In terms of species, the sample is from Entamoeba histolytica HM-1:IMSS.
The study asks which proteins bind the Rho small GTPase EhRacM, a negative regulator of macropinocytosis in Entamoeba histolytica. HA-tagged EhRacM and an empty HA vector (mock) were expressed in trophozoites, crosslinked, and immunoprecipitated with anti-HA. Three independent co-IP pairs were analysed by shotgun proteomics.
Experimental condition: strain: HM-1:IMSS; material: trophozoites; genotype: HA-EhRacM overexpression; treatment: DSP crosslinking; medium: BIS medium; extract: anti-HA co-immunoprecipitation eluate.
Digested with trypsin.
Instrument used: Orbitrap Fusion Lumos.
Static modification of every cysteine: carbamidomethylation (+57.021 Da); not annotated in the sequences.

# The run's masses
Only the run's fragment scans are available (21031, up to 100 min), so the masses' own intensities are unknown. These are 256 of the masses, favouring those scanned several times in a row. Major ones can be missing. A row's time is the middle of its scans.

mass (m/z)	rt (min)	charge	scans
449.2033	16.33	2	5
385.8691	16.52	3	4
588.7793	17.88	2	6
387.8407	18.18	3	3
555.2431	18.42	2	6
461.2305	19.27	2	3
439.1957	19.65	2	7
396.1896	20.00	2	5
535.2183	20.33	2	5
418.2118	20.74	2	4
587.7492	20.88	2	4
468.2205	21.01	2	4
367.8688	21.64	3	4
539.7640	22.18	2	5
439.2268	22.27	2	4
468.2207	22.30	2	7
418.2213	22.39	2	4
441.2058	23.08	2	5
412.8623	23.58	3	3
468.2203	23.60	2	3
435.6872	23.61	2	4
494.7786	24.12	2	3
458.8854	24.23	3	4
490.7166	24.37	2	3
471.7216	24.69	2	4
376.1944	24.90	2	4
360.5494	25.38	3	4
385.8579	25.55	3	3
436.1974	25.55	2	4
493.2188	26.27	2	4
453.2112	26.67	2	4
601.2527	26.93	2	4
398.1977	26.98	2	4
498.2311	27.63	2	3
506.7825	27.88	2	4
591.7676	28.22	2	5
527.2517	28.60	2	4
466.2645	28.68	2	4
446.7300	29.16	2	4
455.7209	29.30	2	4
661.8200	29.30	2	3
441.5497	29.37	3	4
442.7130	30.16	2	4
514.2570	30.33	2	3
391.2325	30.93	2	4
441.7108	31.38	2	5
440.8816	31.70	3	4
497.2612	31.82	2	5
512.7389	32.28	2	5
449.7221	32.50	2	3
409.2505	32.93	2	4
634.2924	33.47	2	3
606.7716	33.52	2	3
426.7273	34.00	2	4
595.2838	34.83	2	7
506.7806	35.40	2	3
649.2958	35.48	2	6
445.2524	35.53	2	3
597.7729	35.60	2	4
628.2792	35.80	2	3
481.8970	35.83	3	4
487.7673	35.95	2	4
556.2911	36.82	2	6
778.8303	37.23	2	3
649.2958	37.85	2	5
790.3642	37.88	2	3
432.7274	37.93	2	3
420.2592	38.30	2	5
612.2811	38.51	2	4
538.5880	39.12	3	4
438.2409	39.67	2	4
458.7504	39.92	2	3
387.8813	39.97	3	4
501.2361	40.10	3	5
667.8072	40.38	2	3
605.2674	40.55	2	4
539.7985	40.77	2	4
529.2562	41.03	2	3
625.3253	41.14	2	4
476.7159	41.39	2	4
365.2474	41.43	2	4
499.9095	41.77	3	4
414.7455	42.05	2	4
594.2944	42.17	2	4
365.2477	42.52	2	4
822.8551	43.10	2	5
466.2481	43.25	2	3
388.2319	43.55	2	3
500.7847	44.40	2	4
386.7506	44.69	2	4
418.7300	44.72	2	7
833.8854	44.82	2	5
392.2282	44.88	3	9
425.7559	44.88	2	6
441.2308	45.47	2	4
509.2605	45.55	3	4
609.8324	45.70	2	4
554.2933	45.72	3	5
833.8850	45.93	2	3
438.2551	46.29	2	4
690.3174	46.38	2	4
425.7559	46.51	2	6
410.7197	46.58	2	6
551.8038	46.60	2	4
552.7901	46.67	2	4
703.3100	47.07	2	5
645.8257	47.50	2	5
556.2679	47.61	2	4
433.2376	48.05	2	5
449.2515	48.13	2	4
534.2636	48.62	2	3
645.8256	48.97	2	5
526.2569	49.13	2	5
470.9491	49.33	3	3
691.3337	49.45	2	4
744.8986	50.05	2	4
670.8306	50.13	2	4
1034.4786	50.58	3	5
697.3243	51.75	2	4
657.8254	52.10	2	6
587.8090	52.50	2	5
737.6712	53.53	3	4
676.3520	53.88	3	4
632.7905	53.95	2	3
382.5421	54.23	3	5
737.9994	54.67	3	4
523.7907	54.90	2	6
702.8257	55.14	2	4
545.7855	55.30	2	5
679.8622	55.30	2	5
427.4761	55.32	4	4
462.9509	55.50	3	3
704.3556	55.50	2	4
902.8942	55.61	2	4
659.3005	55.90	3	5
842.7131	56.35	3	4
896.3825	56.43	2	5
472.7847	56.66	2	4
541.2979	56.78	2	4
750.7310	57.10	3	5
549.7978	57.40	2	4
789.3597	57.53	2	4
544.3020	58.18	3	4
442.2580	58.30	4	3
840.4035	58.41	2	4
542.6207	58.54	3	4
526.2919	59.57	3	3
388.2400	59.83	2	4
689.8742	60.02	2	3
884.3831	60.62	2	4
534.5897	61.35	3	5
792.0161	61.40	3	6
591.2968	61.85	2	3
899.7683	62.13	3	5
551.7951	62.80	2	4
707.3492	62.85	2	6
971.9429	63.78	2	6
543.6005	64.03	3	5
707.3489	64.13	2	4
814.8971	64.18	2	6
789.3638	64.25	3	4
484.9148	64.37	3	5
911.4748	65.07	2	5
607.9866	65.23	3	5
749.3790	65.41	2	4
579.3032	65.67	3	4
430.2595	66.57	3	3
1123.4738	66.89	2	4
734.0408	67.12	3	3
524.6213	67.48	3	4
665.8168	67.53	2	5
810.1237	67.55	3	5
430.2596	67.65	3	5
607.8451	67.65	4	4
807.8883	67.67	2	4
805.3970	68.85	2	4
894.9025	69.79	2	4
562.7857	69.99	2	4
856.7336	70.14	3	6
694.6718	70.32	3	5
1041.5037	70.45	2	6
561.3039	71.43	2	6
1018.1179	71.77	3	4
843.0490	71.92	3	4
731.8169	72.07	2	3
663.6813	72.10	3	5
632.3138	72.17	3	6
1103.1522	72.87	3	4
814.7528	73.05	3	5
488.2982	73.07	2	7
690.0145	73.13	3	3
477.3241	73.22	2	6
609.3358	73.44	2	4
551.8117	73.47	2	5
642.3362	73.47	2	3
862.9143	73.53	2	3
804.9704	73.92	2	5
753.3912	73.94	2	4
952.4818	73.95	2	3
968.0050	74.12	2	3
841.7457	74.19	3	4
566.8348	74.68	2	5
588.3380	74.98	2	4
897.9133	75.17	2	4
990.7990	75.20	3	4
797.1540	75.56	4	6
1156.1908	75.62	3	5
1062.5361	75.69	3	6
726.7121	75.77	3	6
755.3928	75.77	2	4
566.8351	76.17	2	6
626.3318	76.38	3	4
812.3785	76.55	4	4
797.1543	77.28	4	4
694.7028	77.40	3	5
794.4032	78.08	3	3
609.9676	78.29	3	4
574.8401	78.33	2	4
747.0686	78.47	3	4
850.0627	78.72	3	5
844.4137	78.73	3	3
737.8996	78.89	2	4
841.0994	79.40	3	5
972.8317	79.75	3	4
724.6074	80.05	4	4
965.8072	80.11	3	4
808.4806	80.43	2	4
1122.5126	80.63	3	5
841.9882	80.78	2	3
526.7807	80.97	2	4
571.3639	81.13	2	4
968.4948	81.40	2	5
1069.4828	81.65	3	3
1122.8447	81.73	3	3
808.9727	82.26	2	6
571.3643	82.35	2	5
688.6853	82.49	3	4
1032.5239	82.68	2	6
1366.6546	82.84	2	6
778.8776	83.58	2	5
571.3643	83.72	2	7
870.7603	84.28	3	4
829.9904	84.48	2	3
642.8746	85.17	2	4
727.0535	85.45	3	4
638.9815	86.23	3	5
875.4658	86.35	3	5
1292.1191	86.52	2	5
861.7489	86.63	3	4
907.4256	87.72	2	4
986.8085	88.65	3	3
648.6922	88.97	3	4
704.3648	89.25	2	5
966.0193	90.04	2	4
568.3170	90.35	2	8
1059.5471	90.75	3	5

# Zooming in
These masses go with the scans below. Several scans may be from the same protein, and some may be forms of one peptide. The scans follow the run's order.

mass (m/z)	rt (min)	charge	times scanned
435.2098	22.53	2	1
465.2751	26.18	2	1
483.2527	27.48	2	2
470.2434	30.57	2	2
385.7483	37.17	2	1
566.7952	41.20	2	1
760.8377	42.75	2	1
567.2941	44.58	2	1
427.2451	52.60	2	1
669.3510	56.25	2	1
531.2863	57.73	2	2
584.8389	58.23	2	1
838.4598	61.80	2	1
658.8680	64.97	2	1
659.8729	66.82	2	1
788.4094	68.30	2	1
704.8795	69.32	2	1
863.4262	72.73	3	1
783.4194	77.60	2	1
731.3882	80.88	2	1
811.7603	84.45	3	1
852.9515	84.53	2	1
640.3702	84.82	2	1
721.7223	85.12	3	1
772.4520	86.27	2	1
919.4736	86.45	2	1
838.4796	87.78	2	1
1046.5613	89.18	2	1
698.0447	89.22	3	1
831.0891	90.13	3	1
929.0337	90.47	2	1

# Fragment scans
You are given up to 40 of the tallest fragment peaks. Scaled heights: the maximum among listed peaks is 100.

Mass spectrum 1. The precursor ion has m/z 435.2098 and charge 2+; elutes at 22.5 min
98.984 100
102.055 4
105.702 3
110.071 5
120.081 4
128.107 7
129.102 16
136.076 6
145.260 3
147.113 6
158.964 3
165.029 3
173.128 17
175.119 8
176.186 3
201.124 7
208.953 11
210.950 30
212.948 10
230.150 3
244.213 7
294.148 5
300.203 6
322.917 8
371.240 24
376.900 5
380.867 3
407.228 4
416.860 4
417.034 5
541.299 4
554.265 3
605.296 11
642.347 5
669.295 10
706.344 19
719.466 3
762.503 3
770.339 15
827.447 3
ID: VTDM[Oxidation]IM[Oxidation]K, probability 99%
Protein: Putative transcription enhancer protein (EHI_140650, C4M3N7)
Peak identities: 129.102 y1-H2O, 147.113 y1, 173.128 a2, 201.124 b2, 230.150 y2-CH4SO, 294.148 y2, 407.228 y3, 554.265 y4, 605.296 y5-CH4SO, 669.295 y5, 706.344 y6-CH4SO, 770.339 y6

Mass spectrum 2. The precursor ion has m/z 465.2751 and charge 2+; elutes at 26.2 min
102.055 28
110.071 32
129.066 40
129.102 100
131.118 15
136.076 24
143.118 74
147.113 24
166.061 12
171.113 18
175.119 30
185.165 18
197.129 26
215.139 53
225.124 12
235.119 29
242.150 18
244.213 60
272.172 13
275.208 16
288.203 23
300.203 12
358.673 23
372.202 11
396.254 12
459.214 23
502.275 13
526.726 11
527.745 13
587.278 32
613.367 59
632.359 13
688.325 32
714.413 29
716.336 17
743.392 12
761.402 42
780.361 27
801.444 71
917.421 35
ID: KSTPVELR, probability 99%
Protein: Leukocyte-endothelial cell adhesion molecule 3, putative (EHI_201200, C4M6P9)
Peak identities: 102.055 imm. E, 175.119 y1, 288.203 y2, 613.367 y5, 714.413 y6, 801.444 y7

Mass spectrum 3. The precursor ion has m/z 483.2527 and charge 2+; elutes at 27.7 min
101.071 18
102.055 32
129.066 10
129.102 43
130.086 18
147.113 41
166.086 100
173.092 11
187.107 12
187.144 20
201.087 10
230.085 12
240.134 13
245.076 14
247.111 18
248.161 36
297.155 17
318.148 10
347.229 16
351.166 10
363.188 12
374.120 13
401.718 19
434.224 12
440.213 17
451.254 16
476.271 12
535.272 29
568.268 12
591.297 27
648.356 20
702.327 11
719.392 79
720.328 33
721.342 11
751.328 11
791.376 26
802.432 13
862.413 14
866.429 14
ID: VM[Oxidation]ALTASEK, probability 99%
Protein: Leukocyte-endothelial cell adhesion molecule 3, putative (EHI_201200, C4M6P9)
Peak identities: 102.055 imm. E, 129.102 y1-H2O, 130.086 y1-NH3, 147.113 y1, 247.111 b2, 318.148 b3, 363.188 y3, 434.224 y4, 451.254 p-CH4SO²⁺, 535.272 y5, 648.356 y6, 719.392 y7, 802.432 y8-CH4SO, 866.429 y8
Further peaks fit a co-eluting peptide: QKEAQAAEDEVTK, 3+, precursor 482.91. Ions: 248.161 y2, 347.229 y3, 476.271 y4, 591.297 y5, 791.376 y7, 862.413 y8

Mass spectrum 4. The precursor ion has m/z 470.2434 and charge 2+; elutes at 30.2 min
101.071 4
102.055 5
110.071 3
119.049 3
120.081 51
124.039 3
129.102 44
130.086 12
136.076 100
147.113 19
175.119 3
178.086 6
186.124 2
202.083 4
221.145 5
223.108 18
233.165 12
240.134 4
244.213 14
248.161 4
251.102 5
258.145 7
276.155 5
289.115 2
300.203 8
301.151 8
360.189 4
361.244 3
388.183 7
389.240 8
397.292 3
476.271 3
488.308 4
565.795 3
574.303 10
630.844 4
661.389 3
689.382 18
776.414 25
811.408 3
ID: YSSNVIEK, probability 99%
Protein: Pumilio family RNA-binding protein (EHI_026330, C4M5U9)
Peak identities: 102.055 imm. E, 129.102 y1-H2O, 130.086 y1-NH3, 136.076 imm. Y, 147.113 y1, 202.083 internal SN, 223.108 a2, 251.102 b2, 258.145 y2-H2O, 276.155 y2, 289.115 internal SSN, 301.151 internal SNV, 388.183 internal SSNV, 389.240 y3, 488.308 y4, 689.382 y6, 776.414 y7

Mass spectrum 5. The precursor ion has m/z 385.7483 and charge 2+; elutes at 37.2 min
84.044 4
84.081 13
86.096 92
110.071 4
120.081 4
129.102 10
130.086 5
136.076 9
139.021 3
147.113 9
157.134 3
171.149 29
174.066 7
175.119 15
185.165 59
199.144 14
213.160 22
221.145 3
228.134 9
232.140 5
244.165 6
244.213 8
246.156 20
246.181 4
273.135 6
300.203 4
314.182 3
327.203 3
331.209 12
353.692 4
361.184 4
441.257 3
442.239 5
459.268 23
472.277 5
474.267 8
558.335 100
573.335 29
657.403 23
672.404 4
ID: IVVQVGR, probability 99%
Protein: Leukocyte-endothelial cell adhesion molecule 3, putative (EHI_201200, C4M6P9)
Peak identities: 84.044 imm. Q-NH3, 86.096 imm. L/I, 171.149 internal VV-CO, 175.119 y1, 185.165 a2, 199.144 internal VV, 213.160 b2, 228.134 internal VQ, 232.140 y2, 314.182 y3-NH3, 327.203 internal VVQ, 331.209 y3, 441.257 y4-H2O, 442.239 y4-NH3, 459.268 y4, 558.335 y5, 657.403 y6

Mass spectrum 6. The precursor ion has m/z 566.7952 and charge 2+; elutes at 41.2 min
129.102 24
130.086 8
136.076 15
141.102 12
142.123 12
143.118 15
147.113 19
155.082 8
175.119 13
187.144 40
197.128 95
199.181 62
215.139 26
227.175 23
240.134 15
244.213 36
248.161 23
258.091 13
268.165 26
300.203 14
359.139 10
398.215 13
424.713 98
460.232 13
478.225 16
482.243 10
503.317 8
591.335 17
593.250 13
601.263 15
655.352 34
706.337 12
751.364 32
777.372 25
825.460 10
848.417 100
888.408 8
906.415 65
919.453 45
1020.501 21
ID: IIEAIDSSER, probability 99%
Protein: Pumilio family RNA-binding protein (EHI_026330, C4M5U9)
Peak identities: 175.119 y1, 199.181 a2, 227.175 b2, 478.225 y4, 593.250 y5, 706.337 y6, 777.372 y7, 888.408 y8-H2O, 906.415 y8
Further peaks fit a co-eluting peptide: LTAPCTLETK, 2+, precursor 567.30. Ions: 147.113 y1, 215.139 b2, 248.161 y2, 591.335 y5, 751.364 y6, 848.417 y7, 919.453 y8, 1020.501 y9

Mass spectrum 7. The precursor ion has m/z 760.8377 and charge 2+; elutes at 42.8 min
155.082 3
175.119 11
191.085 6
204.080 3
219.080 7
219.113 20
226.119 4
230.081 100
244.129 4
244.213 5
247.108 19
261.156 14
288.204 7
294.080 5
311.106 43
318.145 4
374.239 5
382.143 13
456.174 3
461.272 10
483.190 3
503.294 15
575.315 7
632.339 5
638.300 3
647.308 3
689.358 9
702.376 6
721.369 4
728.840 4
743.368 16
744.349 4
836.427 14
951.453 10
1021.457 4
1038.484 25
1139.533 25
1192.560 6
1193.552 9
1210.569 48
ID: YM[Oxidation]ATSDFNNSLNK, probability 99%
Protein: Putative transcription enhancer protein (EHI_140650, C4M3N7)
Peak identities: 191.085 internal M[Oxidation]A-CO, 219.080 internal M[Oxidation]A, 244.129 y2-NH3, 247.108 b2-CH4SO, 261.156 y2, 311.106 b2, 318.145 b3-CH4SO, 374.239 y3, 382.143 b3, 461.272 y4, 483.190 b4, 575.315 y5, 689.358 y6, 728.840 p-CH4SO²⁺, 836.427 y7, 951.453 y8, 1021.457 y9-NH3, 1038.484 y9, 1139.533 y10, 1192.560 y11-H2O, 1193.552 y11-NH3, 1210.569 y11

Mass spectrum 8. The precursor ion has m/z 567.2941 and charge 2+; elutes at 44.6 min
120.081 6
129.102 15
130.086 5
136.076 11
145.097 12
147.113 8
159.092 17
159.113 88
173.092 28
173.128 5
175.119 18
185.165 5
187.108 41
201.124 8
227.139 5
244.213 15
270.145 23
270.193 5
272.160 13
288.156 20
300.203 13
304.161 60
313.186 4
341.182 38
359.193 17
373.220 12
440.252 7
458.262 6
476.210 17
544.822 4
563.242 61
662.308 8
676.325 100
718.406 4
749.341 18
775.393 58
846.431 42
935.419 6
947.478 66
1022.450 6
ID: SVTAVLSGDER, probability 99%
Protein: Leukocyte-endothelial cell adhesion molecule 3, putative (EHI_201200, C4M6P9)
Peak identities: 145.097 internal TA-CO, 159.113 a2, 173.092 internal TA, 175.119 y1, 187.108 b2, 270.145 b3-H2O, 272.160 internal VTA, 288.156 b3, 304.161 y2, 341.182 b4-H2O, 359.193 b4, 440.252 b5-H2O, 458.262 b5, 476.210 y4, 563.242 y5, 676.325 y6, 775.393 y7, 846.431 y8, 947.478 y9
Further peaks fit a co-eluting peptide: LSWSSSDPTR, 2+, precursor 568.27. Ions: 201.124 b2, 373.220 y3, 662.308 y6, 749.341 y7, 935.419 y8, 1022.450 y9

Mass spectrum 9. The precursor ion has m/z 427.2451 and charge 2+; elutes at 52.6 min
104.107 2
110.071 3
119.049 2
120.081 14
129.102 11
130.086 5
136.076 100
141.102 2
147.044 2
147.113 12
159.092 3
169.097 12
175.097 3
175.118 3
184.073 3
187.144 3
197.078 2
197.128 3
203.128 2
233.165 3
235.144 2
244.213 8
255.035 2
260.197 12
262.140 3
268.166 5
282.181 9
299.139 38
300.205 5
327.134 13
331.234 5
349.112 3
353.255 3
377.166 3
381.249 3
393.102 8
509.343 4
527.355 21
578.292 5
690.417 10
ID: YYVPALK, probability 98%
Protein: Putative transcription enhancer protein (EHI_140650, C4M3N7)
Peak identities: 129.102 y1-H2O, 130.086 y1-NH3, 136.076 imm. Y, 141.102 internal PA-CO, 147.113 y1, 169.097 internal PA, 197.128 internal VP, 260.197 y2, 268.166 internal VPA, 282.181 internal PAL, 299.139 a2, 327.134 b2, 331.234 y3, 381.249 internal VPAL, 527.355 y5, 690.417 y6

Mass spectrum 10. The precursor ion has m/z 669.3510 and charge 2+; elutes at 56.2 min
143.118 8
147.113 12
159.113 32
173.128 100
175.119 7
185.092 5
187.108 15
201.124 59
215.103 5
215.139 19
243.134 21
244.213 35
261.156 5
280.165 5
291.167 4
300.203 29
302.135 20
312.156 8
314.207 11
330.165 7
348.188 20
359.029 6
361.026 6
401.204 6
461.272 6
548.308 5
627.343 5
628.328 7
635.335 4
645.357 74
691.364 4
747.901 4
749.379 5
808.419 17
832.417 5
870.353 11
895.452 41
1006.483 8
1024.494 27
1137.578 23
ID: SILESYPSISNK, probability 99%
Protein: Putative transcription enhancer protein (EHI_140650, C4M3N7)
Peak identities: 147.113 y1, 173.128 a2, 185.092 internal PS, 201.124 b2, 215.139 internal LE-CO, 243.134 internal LE, 261.156 y2, 312.156 internal LES-H2O, 314.207 b3, 330.165 internal LES, 348.188 y3, 461.272 y4, 548.308 y5, 627.343 y6-H2O, 628.328 y6-NH3, 645.357 y6, 808.419 y7, 895.452 y8, 1006.483 y9-H2O, 1024.494 y9, 1137.578 y10

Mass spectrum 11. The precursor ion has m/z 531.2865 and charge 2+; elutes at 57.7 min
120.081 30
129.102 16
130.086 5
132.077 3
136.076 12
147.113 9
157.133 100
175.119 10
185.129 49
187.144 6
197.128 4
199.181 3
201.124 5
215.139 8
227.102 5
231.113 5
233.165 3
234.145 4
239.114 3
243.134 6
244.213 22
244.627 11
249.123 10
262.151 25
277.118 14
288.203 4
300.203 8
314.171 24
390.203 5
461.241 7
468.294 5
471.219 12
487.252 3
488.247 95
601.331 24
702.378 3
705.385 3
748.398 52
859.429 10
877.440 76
ID: AIEFIPESR, probability 99%
Protein: Pumilio family RNA-binding protein (EHI_026330, C4M5U9)
Peak identities: 120.081 imm. F, 157.133 a2, 175.119 y1, 185.129 b2, 215.139 internal IE-CO, 227.102 internal PE, 243.134 internal IE, 244.627 y4²⁺, 249.123 internal EF-CO, 262.151 y2, 277.118 internal EF, 314.171 b3, 390.203 internal IEF, 461.241 b4, 471.219 y4-NH3, 487.252 y8-NH3²⁺, 488.247 y4, 601.331 y5, 748.398 y6, 859.429 y7-H2O, 877.440 y7

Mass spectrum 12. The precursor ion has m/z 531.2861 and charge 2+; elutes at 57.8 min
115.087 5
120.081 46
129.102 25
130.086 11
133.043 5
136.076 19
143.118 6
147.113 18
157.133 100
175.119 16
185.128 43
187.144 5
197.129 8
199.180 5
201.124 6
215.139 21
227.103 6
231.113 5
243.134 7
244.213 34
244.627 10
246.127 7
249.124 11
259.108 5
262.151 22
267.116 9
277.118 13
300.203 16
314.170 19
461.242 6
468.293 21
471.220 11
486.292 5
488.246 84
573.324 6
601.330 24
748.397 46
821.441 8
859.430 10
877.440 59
The same precursor as scan 11 and at about the same time. Shared peaks include that scan's b4, y1, y2, y4, y4²⁺, y5, y6 and y7.
ID: AIEFIPESR, probability 99%
Protein: Pumilio family RNA-binding protein (EHI_026330, C4M5U9)
Peak identities: 120.081 imm. F, 157.133 a2, 175.119 y1, 185.128 b2, 215.139 internal IE-CO, 227.103 internal PE, 243.134 internal IE, 244.627 y4²⁺, 249.124 internal EF-CO, 259.108 internal EF-H2O, 262.151 y2, 277.118 internal EF, 314.170 b3, 461.242 b4, 471.220 y4-NH3, 488.246 y4, 601.330 y5, 748.397 y6, 859.430 y7-H2O, 877.440 y7

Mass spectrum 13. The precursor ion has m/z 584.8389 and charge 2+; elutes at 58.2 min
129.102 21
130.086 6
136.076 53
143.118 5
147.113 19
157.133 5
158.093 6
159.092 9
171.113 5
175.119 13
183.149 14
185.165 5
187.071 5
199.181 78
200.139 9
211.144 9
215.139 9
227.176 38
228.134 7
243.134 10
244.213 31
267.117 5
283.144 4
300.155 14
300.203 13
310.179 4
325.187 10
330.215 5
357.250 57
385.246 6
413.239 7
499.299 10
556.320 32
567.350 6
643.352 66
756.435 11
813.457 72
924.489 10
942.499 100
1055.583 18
ID: ILEGLSGPNLR, probability 99%
Protein: Pumilio family RNA-binding protein (EHI_026330, C4M5U9)
Peak identities: 143.118 internal GL-CO, 158.093 y1-NH3, 171.113 internal GL, 175.119 y1, 187.071 internal EG, 199.181 a2, 200.139 internal NL-CO, 215.139 internal LE-CO, 227.176 b2, 228.134 internal NL, 243.134 internal LE, 300.155 internal LEG, 325.187 internal PNL, 385.246 a4, 413.239 b4, 499.299 y4, 556.320 y5, 643.352 y6, 756.435 y7, 813.457 y8, 924.489 y9-H2O, 942.499 y9, 1055.583 y10

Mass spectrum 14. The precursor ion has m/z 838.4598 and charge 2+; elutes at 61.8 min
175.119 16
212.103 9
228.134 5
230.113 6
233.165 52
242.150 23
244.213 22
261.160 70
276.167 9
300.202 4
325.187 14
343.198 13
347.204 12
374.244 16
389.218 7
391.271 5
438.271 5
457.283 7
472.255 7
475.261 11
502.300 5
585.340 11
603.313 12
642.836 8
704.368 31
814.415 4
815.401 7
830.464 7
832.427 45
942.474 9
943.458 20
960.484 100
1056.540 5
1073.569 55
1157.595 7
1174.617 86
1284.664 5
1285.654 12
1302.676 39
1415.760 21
ID: LFLQTIQQTQQATR, probability 99%
Protein: Putative transcription enhancer protein (EHI_140650, C4M3N7)
Peak identities: 175.119 y1, 212.103 internal QT-H2O, 230.113 internal QT, 233.165 a2, 242.150 internal LQ, 261.160 b2, 276.167 y2, 325.187 internal LQT-H2O, 343.198 internal LQT, 347.204 y3, 374.244 b3, 389.218 internal FLQ, 475.261 y4, 502.300 b4, 585.340 b5-H2O, 642.836 y11-H2O²⁺, 704.368 y6, 814.415 y7-H2O, 815.401 y7-NH3, 832.427 y7, 942.474 y8-H2O, 943.458 y8-NH3, 960.484 y8, 1056.540 y9-NH3, 1073.569 y9, 1157.595 y10-NH3, 1174.617 y10, 1284.664 y11-H2O, 1285.654 y11-NH3, 1302.676 y11, 1415.760 y12

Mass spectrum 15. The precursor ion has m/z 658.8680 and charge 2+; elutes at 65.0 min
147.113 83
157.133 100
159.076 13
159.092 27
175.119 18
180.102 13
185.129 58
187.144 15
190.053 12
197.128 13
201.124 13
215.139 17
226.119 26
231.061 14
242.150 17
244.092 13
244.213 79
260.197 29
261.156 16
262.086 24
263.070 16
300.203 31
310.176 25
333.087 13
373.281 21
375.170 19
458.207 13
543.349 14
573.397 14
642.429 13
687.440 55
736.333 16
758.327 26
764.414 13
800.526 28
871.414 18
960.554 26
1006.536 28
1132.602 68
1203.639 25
ID: LAGDCINSIILK, probability 99%
Protein: Putative transcription enhancer protein (EHI_140650, C4M3N7)
Peak identities: 147.113 y1, 157.133 a2, 185.129 b2, 201.124 internal SI, 242.150 b3, 244.092 internal AGD, 260.197 y2, 333.087 internal GDC, 373.281 y3, 573.397 y5, 687.440 y6, 800.526 y7, 960.554 y8, 1132.602 y10, 1203.639 y11

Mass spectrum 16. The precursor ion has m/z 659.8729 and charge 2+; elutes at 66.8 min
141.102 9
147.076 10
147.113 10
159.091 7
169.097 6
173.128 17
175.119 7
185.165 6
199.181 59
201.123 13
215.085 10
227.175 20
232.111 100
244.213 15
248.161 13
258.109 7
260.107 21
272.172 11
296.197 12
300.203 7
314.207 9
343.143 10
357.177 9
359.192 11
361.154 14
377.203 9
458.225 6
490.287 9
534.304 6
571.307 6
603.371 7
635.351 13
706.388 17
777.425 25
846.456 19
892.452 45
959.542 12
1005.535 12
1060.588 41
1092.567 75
ID: LISIDAATYVPR, probability 99%
Protein: Putative transcription enhancer protein (EHI_140650, C4M3N7)
Peak identities: 173.128 internal IS-CO, 175.119 y1, 199.181 a2, 201.123 internal IS, 227.175 b2, 258.109 internal DAA, 272.172 y2, 296.197 b3-H2O, 314.207 b3, 534.304 y4, 635.351 y5, 706.388 y6, 777.425 y7, 892.452 y8, 1005.535 y9, 1092.567 y10
Further peaks fit a co-eluting peptide: CVTLNELIETK, 2+, precursor 660.35. Ions: 147.113 y1, 248.161 y2, 260.107 b2, 361.154 b3, 377.203 y3, 490.287 y4, 603.371 y5, 846.456 y7, 959.542 y8, 1060.588 y9

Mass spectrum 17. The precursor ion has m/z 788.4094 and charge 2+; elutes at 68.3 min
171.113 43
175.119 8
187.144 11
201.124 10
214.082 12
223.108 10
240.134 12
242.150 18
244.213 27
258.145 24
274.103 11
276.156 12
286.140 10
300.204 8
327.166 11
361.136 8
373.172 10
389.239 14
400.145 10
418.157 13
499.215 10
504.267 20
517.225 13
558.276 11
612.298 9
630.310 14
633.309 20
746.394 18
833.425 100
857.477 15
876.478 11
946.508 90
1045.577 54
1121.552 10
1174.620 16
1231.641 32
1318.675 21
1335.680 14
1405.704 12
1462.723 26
ID: IGSSGEVISLEDLEK, probability 99%
Protein: Pumilio family RNA-binding protein (EHI_026330, C4M5U9)
Peak identities: 171.113 b2, 201.124 internal IS, 240.134 b3-H2O, 258.145 b3, 274.103 internal SGE, 276.156 y2, 286.140 internal GEV, 327.166 b4-H2O, 361.136 internal SSGE, 373.172 internal SGEV, 389.239 y3, 504.267 y4, 612.298 b7-H2O, 630.310 b7, 633.309 y5, 746.394 y6, 833.425 y7, 946.508 y8, 1045.577 y9, 1174.620 y10, 1231.641 y11, 1318.675 y12, 1405.704 y13, 1462.723 y14

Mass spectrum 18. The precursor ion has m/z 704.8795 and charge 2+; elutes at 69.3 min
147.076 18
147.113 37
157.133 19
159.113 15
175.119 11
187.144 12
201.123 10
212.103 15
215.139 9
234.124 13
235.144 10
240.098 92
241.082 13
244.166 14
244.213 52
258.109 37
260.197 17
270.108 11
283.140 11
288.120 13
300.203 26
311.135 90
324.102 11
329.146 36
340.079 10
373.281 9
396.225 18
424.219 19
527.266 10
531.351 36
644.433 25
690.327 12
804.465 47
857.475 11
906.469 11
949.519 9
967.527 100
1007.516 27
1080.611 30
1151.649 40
ID: EQAIYCIGTIIK, probability 99%
Protein: Putative transcription enhancer protein (EHI_140650, C4M3N7)
Peak identities: 147.113 y1, 187.144 internal TI-CO, 215.139 internal TI, 240.098 b2-H2O, 241.082 b2-NH3, 258.109 b2, 260.197 y2, 311.135 b3-H2O, 324.102 internal YC, 329.146 b3, 373.281 y3, 424.219 b4-H2O, 531.351 y5, 644.433 y6, 804.465 y7, 949.519 y8-H2O, 967.527 y8, 1080.611 y9, 1151.649 y10

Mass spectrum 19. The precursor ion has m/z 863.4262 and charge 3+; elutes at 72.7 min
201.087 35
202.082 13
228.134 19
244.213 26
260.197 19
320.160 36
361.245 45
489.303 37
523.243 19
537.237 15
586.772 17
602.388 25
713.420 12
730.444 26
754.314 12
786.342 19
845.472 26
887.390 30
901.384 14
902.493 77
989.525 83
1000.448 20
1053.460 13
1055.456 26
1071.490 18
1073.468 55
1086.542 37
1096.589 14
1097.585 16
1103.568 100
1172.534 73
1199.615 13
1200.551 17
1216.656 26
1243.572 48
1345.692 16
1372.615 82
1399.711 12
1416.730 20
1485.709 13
ID: TAFVDDHTWVAELNSGDQLQTIK, probability 99%
Protein: Leukocyte-endothelial cell adhesion molecule 3, putative (EHI_201200, C4M6P9)
Peak identities: 201.087 internal AE, 202.082 internal NS, 228.134 internal LN, 260.197 y2, 320.160 b3, 361.245 y3, 489.303 y4, 537.237 b9²⁺, 586.772 b10²⁺, 602.388 y5, 713.420 y6-NH3, 730.444 y6, 786.342 b7, 845.472 y7, 887.390 b8, 902.493 y8, 989.525 y9, 1055.456 b9-H2O, 1073.468 b9, 1086.542 y10-NH3, 1103.568 y10, 1172.534 b10, 1199.615 y11-NH3, 1216.656 y11, 1243.572 b11, 1345.692 y12, 1372.615 b12, 1399.711 y13-NH3, 1416.730 y13, 1485.709 b13

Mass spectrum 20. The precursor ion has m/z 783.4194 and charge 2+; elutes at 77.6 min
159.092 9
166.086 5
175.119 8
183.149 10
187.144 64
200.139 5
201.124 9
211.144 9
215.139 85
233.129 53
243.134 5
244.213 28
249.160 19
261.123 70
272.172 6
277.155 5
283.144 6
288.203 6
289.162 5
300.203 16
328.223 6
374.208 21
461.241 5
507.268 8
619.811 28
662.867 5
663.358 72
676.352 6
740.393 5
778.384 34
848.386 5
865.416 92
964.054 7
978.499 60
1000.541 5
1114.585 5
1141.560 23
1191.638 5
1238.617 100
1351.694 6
ID: TLLPYISN[Deamidated]GVFANR, probability 99%
Protein: Putative transcription enhancer protein (EHI_140650, C4M3N7)
Peak identities: 175.119 y1, 183.149 internal LP-CO, 187.144 a2, 201.124 internal IS, 211.144 internal LP, 215.139 b2, 233.129 internal PY-CO, 249.160 internal YI-CO, 261.123 internal PY, 277.155 internal YI, 289.162 y2, 328.223 b3, 374.208 internal LPY, 461.241 internal PYIS, 507.268 y4, 619.811 y11²⁺, 663.358 y6, 676.352 y12²⁺, 778.384 y7, 848.386 y8-NH3, 865.416 y8, 978.499 y9, 1141.560 y10, 1238.617 y11, 1351.694 y12

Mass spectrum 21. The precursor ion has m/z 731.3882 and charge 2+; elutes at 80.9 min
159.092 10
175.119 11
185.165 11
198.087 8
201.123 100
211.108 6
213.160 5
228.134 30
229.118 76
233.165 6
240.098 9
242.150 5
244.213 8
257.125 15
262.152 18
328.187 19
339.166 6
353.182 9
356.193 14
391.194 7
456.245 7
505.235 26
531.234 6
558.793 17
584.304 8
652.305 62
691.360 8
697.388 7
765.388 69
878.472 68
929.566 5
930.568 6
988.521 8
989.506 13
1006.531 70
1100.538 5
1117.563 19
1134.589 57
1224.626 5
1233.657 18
ID: DIVQQLLFNESR, probability 99%
Protein: Pumilio family RNA-binding protein (EHI_026330, C4M5U9)
Peak identities: 175.119 y1, 185.165 internal IV-CO, 201.123 a2, 211.108 b2-H2O, 213.160 internal IV, 228.134 internal VQ, 229.118 b2, 242.150 internal QL, 257.125 internal QQ, 262.152 y2, 328.187 b3, 356.193 internal VQQ, 391.194 y3, 456.245 b4, 505.235 y4, 558.793 y9-H2O²⁺, 584.304 b5, 652.305 y5, 697.388 b6, 765.388 y6, 878.472 y7, 988.521 y8-H2O, 989.506 y8-NH3, 1006.531 y8, 1117.563 y9-NH3, 1134.589 y9, 1233.657 y10

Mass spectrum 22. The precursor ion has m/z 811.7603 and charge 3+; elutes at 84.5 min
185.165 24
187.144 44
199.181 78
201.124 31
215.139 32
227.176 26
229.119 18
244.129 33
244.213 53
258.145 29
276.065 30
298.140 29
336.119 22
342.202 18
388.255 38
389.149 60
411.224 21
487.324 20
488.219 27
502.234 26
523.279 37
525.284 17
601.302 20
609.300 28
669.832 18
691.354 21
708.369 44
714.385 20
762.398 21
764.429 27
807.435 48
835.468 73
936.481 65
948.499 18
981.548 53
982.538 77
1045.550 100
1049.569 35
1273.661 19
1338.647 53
ID: TLQEHVVELSSDLFANYVIQK, probability 99%
Protein: Pumilio family RNA-binding protein (EHI_026330, C4M5U9)
Peak identities: 187.144 a2, 201.124 internal LS, 215.139 b2, 229.119 internal VE, 258.145 y2-NH3, 388.255 y3, 487.324 y4, 525.284 b9²⁺, 609.300 b5, 669.832 b12²⁺, 708.369 b6, 764.429 y6, 807.435 b7, 835.468 y7, 936.481 b8, 982.538 y8, 1049.569 b9, 1338.647 b12
Further peaks fit a co-eluting peptide: IIDCIVLDGYDLPSVAFLHM[Oxidation]K, 3+, precursor 812.42. Ions: 227.176 b2, 342.202 b3, 502.234 b4, 714.385 b6, 762.398 y6, 948.499 y8, 1045.550 y9, 1273.661 y11

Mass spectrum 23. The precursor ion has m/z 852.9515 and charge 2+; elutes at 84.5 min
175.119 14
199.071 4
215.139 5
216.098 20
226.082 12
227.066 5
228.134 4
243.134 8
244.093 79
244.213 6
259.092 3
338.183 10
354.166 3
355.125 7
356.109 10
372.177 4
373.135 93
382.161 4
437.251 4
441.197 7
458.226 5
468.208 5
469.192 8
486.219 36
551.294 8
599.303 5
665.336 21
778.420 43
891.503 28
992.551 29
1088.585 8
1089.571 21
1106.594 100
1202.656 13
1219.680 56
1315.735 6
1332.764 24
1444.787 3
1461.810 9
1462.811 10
ID: NEELINTILNNVYR, probability 99%
Protein: Putative transcription enhancer protein (EHI_140650, C4M3N7)
Peak identities: 175.119 y1, 215.139 internal TI, 216.098 a2, 226.082 b2-H2O, 227.066 b2-NH3, 228.134 internal IN, 243.134 internal EL, 244.093 b2, 259.092 internal EE, 338.183 y2, 354.166 internal EEL-H2O, 355.125 b3-H2O, 356.109 b3-NH3, 372.177 internal EEL, 373.135 b3, 437.251 y3, 458.226 a4, 468.208 b4-H2O, 469.192 b4-NH3, 486.219 b4, 551.294 y4, 599.303 b5, 665.336 y5, 778.420 y6, 891.503 y7, 992.551 y8, 1088.585 y9-H2O, 1089.571 y9-NH3, 1106.594 y9, 1202.656 y10-NH3, 1219.680 y10, 1315.735 y11-NH3, 1332.764 y11, 1444.787 y12-NH3, 1461.810 y12, 1462.811 y12 13C

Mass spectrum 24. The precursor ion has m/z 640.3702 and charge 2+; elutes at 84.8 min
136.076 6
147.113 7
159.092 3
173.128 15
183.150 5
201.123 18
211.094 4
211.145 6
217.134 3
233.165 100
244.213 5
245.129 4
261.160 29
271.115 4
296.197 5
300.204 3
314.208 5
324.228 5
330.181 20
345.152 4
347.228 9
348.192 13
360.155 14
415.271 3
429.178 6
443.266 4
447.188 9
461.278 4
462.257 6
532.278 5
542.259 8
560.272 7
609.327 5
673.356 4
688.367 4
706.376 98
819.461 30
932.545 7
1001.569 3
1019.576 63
ID: FISILPFDSLK, probability 99%
Protein: Putative transcription enhancer protein (EHI_140650, C4M3N7)
Peak identities: 147.113 y1, 173.128 internal IS-CO, 183.150 internal LP-CO, 201.123 internal IS, 211.145 internal LP, 217.134 internal PF-CO, 233.165 a2, 245.129 internal PF, 261.160 b2, 296.197 internal ISI-H2O, 314.208 internal ISI, 324.228 internal ILP, 330.181 b3-H2O, 347.228 y3, 348.192 b3, 360.155 internal PFD, 443.266 b4-H2O, 447.188 internal PFDS, 461.278 b4, 462.257 y4, 560.272 internal PFDSL, 609.327 y5, 688.367 y6-H2O, 706.376 y6, 819.461 y7, 932.545 y8, 1001.569 y9-H2O, 1019.576 y9

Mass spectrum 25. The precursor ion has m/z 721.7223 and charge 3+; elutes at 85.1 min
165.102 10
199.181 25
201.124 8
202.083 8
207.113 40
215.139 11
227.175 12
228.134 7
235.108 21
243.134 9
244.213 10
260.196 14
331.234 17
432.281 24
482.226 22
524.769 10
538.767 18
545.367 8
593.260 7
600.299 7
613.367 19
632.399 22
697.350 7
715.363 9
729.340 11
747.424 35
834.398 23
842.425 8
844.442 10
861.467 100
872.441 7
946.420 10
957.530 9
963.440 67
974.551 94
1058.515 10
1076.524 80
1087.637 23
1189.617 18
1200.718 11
ID: YADDKQLELILNDSLTALK, probability 99%
Protein: Putative transcription enhancer protein (EHI_140650, C4M3N7)
Peak identities: 199.181 internal LI-CO, 201.124 internal SL, 207.113 a2, 215.139 internal LT, 227.175 internal LI, 228.134 internal LN, 235.108 b2, 243.134 internal LE, 260.196 y2, 331.234 y3, 432.281 y4, 482.226 b8²⁺, 538.767 b9²⁺, 545.367 y5, 593.260 b5, 632.399 y6, 747.424 y7, 834.398 b7, 844.442 y8-NH3, 861.467 y8, 946.420 b8-NH3, 957.530 y9-NH3, 963.440 b8, 974.551 y9, 1058.515 b9-H2O, 1076.524 b9, 1087.637 y10, 1189.617 b10, 1200.718 y11

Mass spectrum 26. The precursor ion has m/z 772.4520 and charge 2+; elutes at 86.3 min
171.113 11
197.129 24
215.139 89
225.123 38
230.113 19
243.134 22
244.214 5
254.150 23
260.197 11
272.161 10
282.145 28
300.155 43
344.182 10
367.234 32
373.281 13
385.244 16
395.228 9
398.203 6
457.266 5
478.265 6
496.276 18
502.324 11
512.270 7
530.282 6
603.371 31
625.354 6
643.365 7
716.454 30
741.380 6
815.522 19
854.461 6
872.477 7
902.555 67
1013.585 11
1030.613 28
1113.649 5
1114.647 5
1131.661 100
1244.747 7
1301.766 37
ID: EIGITQSVITELLK, probability 99%
Protein: Putative transcription enhancer protein (EHI_140650, C4M3N7)
Peak identities: 171.113 internal IG, 215.139 a2, 225.123 b2-H2O, 230.113 internal TQ, 243.134 b2, 260.197 y2, 272.161 a3, 282.145 b3-H2O, 300.155 b3, 344.182 internal ITE, 373.281 y3, 385.244 internal IGIT, 395.228 b4-H2O, 457.266 internal ITEL, 496.276 b5-H2O, 502.324 y4, 603.371 y5, 716.454 y6, 815.522 y7, 902.555 y8, 1013.585 y9-NH3, 1030.613 y9, 1113.649 y10-H2O, 1114.647 y10-H2O 13C, 1131.661 y10, 1244.747 y11, 1301.766 y12

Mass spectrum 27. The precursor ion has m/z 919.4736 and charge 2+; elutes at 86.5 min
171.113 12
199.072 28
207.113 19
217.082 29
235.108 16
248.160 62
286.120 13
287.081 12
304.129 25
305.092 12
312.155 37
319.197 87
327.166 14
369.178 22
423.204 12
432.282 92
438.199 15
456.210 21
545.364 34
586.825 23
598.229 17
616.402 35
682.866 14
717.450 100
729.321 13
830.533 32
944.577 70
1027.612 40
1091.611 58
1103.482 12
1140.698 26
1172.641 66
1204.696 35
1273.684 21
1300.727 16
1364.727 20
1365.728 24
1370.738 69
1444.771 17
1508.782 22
ID: ESLGSCLM[Oxidation]NITAILATK, probability 99%
Protein: Putative transcription enhancer protein (EHI_140650, C4M3N7)
Peak identities: 171.113 internal LG, 199.072 b2-H2O, 217.082 b2, 248.160 y2, 287.081 internal GSC-H2O, 305.092 internal GSC, 312.155 b3-H2O, 319.197 y3, 369.178 b4-H2O, 432.282 y4, 456.210 b5-H2O, 545.364 y5, 616.402 y6, 682.866 y12²⁺, 717.450 y7, 729.321 b7-H2O, 830.533 y8, 944.577 y9, 1027.612 y10-CH4SO, 1091.611 y10, 1103.482 b10-H2O, 1140.698 y11-CH4SO, 1204.696 y11, 1300.727 y12-CH4SO, 1364.727 y12, 1365.728 y12 13C, 1508.782 y14

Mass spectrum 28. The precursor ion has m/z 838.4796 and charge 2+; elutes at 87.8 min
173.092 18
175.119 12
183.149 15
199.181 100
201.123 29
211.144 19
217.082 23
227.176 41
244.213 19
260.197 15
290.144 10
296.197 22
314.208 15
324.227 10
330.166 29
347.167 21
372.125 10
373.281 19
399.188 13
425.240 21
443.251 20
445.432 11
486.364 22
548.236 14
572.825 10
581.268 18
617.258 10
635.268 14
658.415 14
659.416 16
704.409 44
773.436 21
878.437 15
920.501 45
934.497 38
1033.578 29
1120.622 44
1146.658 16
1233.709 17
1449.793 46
ID: IISELSIFDGDILLK, probability 99%
Protein: Putative transcription enhancer protein (EHI_140650, C4M3N7)
Peak identities: 199.181 a2, 201.123 internal IS, 217.082 internal SE, 227.176 b2, 260.197 y2, 296.197 b3-H2O, 314.208 b3, 330.166 internal ISE, 373.281 y3, 425.240 b4-H2O, 443.251 b4, 486.364 y4, 658.415 y6, 773.436 y7, 920.501 y8, 1120.622 y10, 1233.709 y11, 1449.793 y13

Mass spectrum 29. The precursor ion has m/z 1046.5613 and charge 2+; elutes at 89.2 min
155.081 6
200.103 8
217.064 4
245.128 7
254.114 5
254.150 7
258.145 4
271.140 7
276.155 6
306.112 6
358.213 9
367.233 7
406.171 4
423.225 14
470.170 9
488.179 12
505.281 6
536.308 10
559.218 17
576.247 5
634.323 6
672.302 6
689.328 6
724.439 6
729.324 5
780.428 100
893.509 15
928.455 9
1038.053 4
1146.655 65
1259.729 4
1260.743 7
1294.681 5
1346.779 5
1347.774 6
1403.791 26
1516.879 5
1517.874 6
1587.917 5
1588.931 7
ID: QAASM[Oxidation]ALGSLPGVIPFLFEK, probability 99%
Protein: Putative transcription enhancer protein (EHI_140650, C4M3N7)
Peak identities: 155.081 internal PG, 200.103 b2, 245.128 internal PF, 254.114 b3-NH3, 254.150 internal PGV, 258.145 y2-H2O, 271.140 b3, 276.155 y2, 306.112 internal ASM[Oxidation], 358.213 internal IPF, 367.233 internal LPGV, 423.225 y3, 488.179 b5-NH3, 505.281 internal PFLF, 536.308 y4, 559.218 b6-NH3, 576.247 b6, 634.323 internal PFLFE, 672.302 b7-NH3, 689.328 b7, 729.324 b8-NH3, 780.428 y6, 893.509 y7, 928.455 b10-H2O, 1038.053 p-NH3²⁺, 1146.655 y10, 1259.729 y11, 1294.681 b14-H2O, 1346.779 y12, 1347.774 y12 13C, 1403.791 y13, 1516.879 y14, 1517.874 y14 13C, 1587.917 y15, 1588.931 y15 13C

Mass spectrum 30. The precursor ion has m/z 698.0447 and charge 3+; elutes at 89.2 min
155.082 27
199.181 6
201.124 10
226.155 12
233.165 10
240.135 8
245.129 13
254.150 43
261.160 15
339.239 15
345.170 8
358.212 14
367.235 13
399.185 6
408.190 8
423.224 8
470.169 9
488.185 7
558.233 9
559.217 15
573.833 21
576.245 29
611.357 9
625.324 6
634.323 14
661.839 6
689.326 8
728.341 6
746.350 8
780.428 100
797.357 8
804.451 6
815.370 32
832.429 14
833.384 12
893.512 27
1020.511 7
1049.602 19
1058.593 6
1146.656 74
Same neutral mass as scan 29, at another charge and at about the same time. The peaks in common include that scan's b6, b7, y3, y6, y7 and y10.
ID: QAASM[Oxidation]ALGSLPGVIPFLFEK, probability 90%
Protein: Putative transcription enhancer protein (EHI_140650, C4M3N7)
Peak identities: 155.082 internal PG, 201.124 internal SL, 233.165 internal FL-CO, 245.129 internal PF, 254.150 internal PGV, 261.160 internal FL, 358.212 internal IPF, 367.235 internal LPGV, 423.224 y3, 488.185 b5-NH3, 558.233 b6-H2O, 559.217 b6-NH3, 573.833 y10²⁺, 576.245 b6, 611.357 internal PGVIPF, 634.323 internal PFLFE, 689.326 b7, 728.341 b8-H2O, 746.350 b8, 780.428 y6, 815.370 b9-H2O, 833.384 b9, 893.512 y7, 1049.602 y9, 1146.656 y10

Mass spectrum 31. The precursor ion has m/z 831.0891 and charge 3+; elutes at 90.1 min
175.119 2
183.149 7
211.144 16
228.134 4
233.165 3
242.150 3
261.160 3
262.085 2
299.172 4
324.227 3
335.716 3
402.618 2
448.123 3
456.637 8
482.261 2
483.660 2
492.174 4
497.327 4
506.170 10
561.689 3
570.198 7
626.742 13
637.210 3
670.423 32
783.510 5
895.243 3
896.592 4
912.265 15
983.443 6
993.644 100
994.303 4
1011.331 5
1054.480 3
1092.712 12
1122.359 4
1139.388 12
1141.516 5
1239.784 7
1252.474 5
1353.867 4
ID: TCM[Oxidation]NNCDVQLFVPLIPLVVSR, probability 99%
Protein: Putative transcription enhancer protein (EHI_140650, C4M3N7)
Peak identities: 175.119 y1, 183.149 internal PL-CO, 211.144 internal PL, 228.134 internal VQ, 233.165 internal LF-CO, 242.150 internal QL, 261.160 internal LF, 262.085 b2, 324.227 internal PLI, 335.716 y6²⁺, 497.327 y9²⁺, 637.210 b5, 670.423 y6, 783.510 y7, 895.243 b7-NH3, 896.592 y8, 912.265 b7, 993.644 y9, 994.303 b8-NH3, 1011.331 b8, 1092.712 y10, 1122.359 b9-NH3, 1139.388 b9, 1239.784 y11, 1252.474 b10
Further peaks fit a co-eluting peptide: QAVIIGYFSDASVSAGQNSDATYK, 3+, precursor 831.40. Ions: 299.172 b3, 482.261 y4, 983.443 y9, 1054.480 y10, 1141.516 y11

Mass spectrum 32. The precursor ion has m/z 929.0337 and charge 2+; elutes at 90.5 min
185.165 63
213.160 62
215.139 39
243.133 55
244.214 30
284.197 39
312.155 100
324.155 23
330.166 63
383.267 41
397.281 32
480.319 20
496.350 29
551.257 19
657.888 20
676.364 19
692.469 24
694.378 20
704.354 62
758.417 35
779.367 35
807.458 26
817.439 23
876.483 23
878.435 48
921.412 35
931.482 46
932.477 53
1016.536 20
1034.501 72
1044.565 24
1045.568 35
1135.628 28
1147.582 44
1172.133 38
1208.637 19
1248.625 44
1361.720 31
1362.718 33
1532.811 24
ID: IVIGLLTLLTDETNDVK, probability 90%
Protein: Putative transcription enhancer protein (EHI_140650, C4M3N7)
Peak identities: 185.165 a2, 213.160 b2, 284.197 internal IGL, 312.155 internal LTD-H2O, 330.166 internal LTD, 383.267 b4, 397.281 internal IGLL, 496.350 b5, 692.469 b7-H2O, 921.412 y8, 1034.501 y9, 1147.582 y10, 1248.625 y11, 1361.720 y12, 1362.718 y12 13C

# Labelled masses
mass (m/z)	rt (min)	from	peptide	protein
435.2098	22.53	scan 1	VTDM[Oxidation]IM[Oxidation]K	Putative transcription enhancer protein (C4M3N7)
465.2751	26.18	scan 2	KSTPVELR	Leukocyte-endothelial cell adhesion molecule 3, putative (C4M6P9)
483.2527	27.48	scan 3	VM[Oxidation]ALTASEK	Leukocyte-endothelial cell adhesion molecule 3, putative (C4M6P9)
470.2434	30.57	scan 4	YSSNVIEK	Pumilio family RNA-binding protein (C4M5U9)
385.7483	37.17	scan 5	IVVQVGR	Leukocyte-endothelial cell adhesion molecule 3, putative (C4M6P9)
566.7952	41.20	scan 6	IIEAIDSSER	Pumilio family RNA-binding protein (C4M5U9)
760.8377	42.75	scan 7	YM[Oxidation]ATSDFNNSLNK	Putative transcription enhancer protein (C4M3N7)
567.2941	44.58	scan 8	SVTAVLSGDER	Leukocyte-endothelial cell adhesion molecule 3, putative (C4M6P9)
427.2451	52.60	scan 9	YYVPALK	Putative transcription enhancer protein (C4M3N7)
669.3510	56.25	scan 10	SILESYPSISNK	Putative transcription enhancer protein (C4M3N7)
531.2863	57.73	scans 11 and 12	AIEFIPESR	Pumilio family RNA-binding protein (C4M5U9)
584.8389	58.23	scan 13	ILEGLSGPNLR	Pumilio family RNA-binding protein (C4M5U9)
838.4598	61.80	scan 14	LFLQTIQQTQQATR	Putative transcription enhancer protein (C4M3N7)
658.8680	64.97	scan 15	LAGDCINSIILK	Putative transcription enhancer protein (C4M3N7)
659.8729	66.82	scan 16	LISIDAATYVPR	Putative transcription enhancer protein (C4M3N7)
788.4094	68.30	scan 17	IGSSGEVISLEDLEK	Pumilio family RNA-binding protein (C4M5U9)
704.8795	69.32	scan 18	EQAIYCIGTIIK	Putative transcription enhancer protein (C4M3N7)
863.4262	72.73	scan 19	TAFVDDHTWVAELNSGDQLQTIK	Leukocyte-endothelial cell adhesion molecule 3, putative (C4M6P9)
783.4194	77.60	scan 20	TLLPYISN[Deamidated]GVFANR	Putative transcription enhancer protein (C4M3N7)
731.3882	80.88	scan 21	DIVQQLLFNESR	Pumilio family RNA-binding protein (C4M5U9)
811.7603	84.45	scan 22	TLQEHVVELSSDLFANYVIQK	Pumilio family RNA-binding protein (C4M5U9)
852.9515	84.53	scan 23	NEELINTILNNVYR	Putative transcription enhancer protein (C4M3N7)
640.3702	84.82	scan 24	FISILPFDSLK	Putative transcription enhancer protein (C4M3N7)
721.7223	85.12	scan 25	YADDKQLELILNDSLTALK	Putative transcription enhancer protein (C4M3N7)
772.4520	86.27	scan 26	EIGITQSVITELLK	Putative transcription enhancer protein (C4M3N7)
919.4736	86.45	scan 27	ESLGSCLM[Oxidation]NITAILATK	Putative transcription enhancer protein (C4M3N7)
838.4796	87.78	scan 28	IISELSIFDGDILLK	Putative transcription enhancer protein (C4M3N7)
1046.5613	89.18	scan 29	QAASM[Oxidation]ALGSLPGVIPFLFEK	Putative transcription enhancer protein (C4M3N7)
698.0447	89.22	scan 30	QAASM[Oxidation]ALGSLPGVIPFLFEK	Putative transcription enhancer protein (C4M3N7)
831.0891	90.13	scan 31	TCM[Oxidation]NNCDVQLFVPLIPLVVSR	Putative transcription enhancer protein (C4M3N7)
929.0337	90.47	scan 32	IVIGLLTLLTDETNDVK	Putative transcription enhancer protein (C4M3N7)

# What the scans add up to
- Scans 1, 7, 9, 10, 14, 15, 16, 18, 20, 23, 24, 25, 26, 27, 28, 29, 30, 31 and 32: 18 peptides of Putative transcription enhancer protein (EHI_140650, C4M3N7). These scans cover residues 23-35, 49-65, 179-192, 205-223, 353-364, 448-476, 570-581, 583-593, 634-647, 659-670, 704-717, 730-746, 751-757, 847-866, 918-936 and 951-971 of its 1175 residues.
- Scans 2, 3, 5, 8 and 19: 5 peptides of Leukocyte-endothelial cell adhesion molecule 3, putative (EHI_201200, C4M6P9). These scans cover residues 8-38, 58-68, 199-205 and 212-220 of its 312 residues.
- Scans 4, 6, 11, 12, 13, 17, 21 and 22: 7 peptides of Pumilio family RNA-binding protein (EHI_026330, C4M5U9). These scans cover residues 7-18, 29-43, 97-107, 245-274, 437-444 and 483-492 of its 528 residues.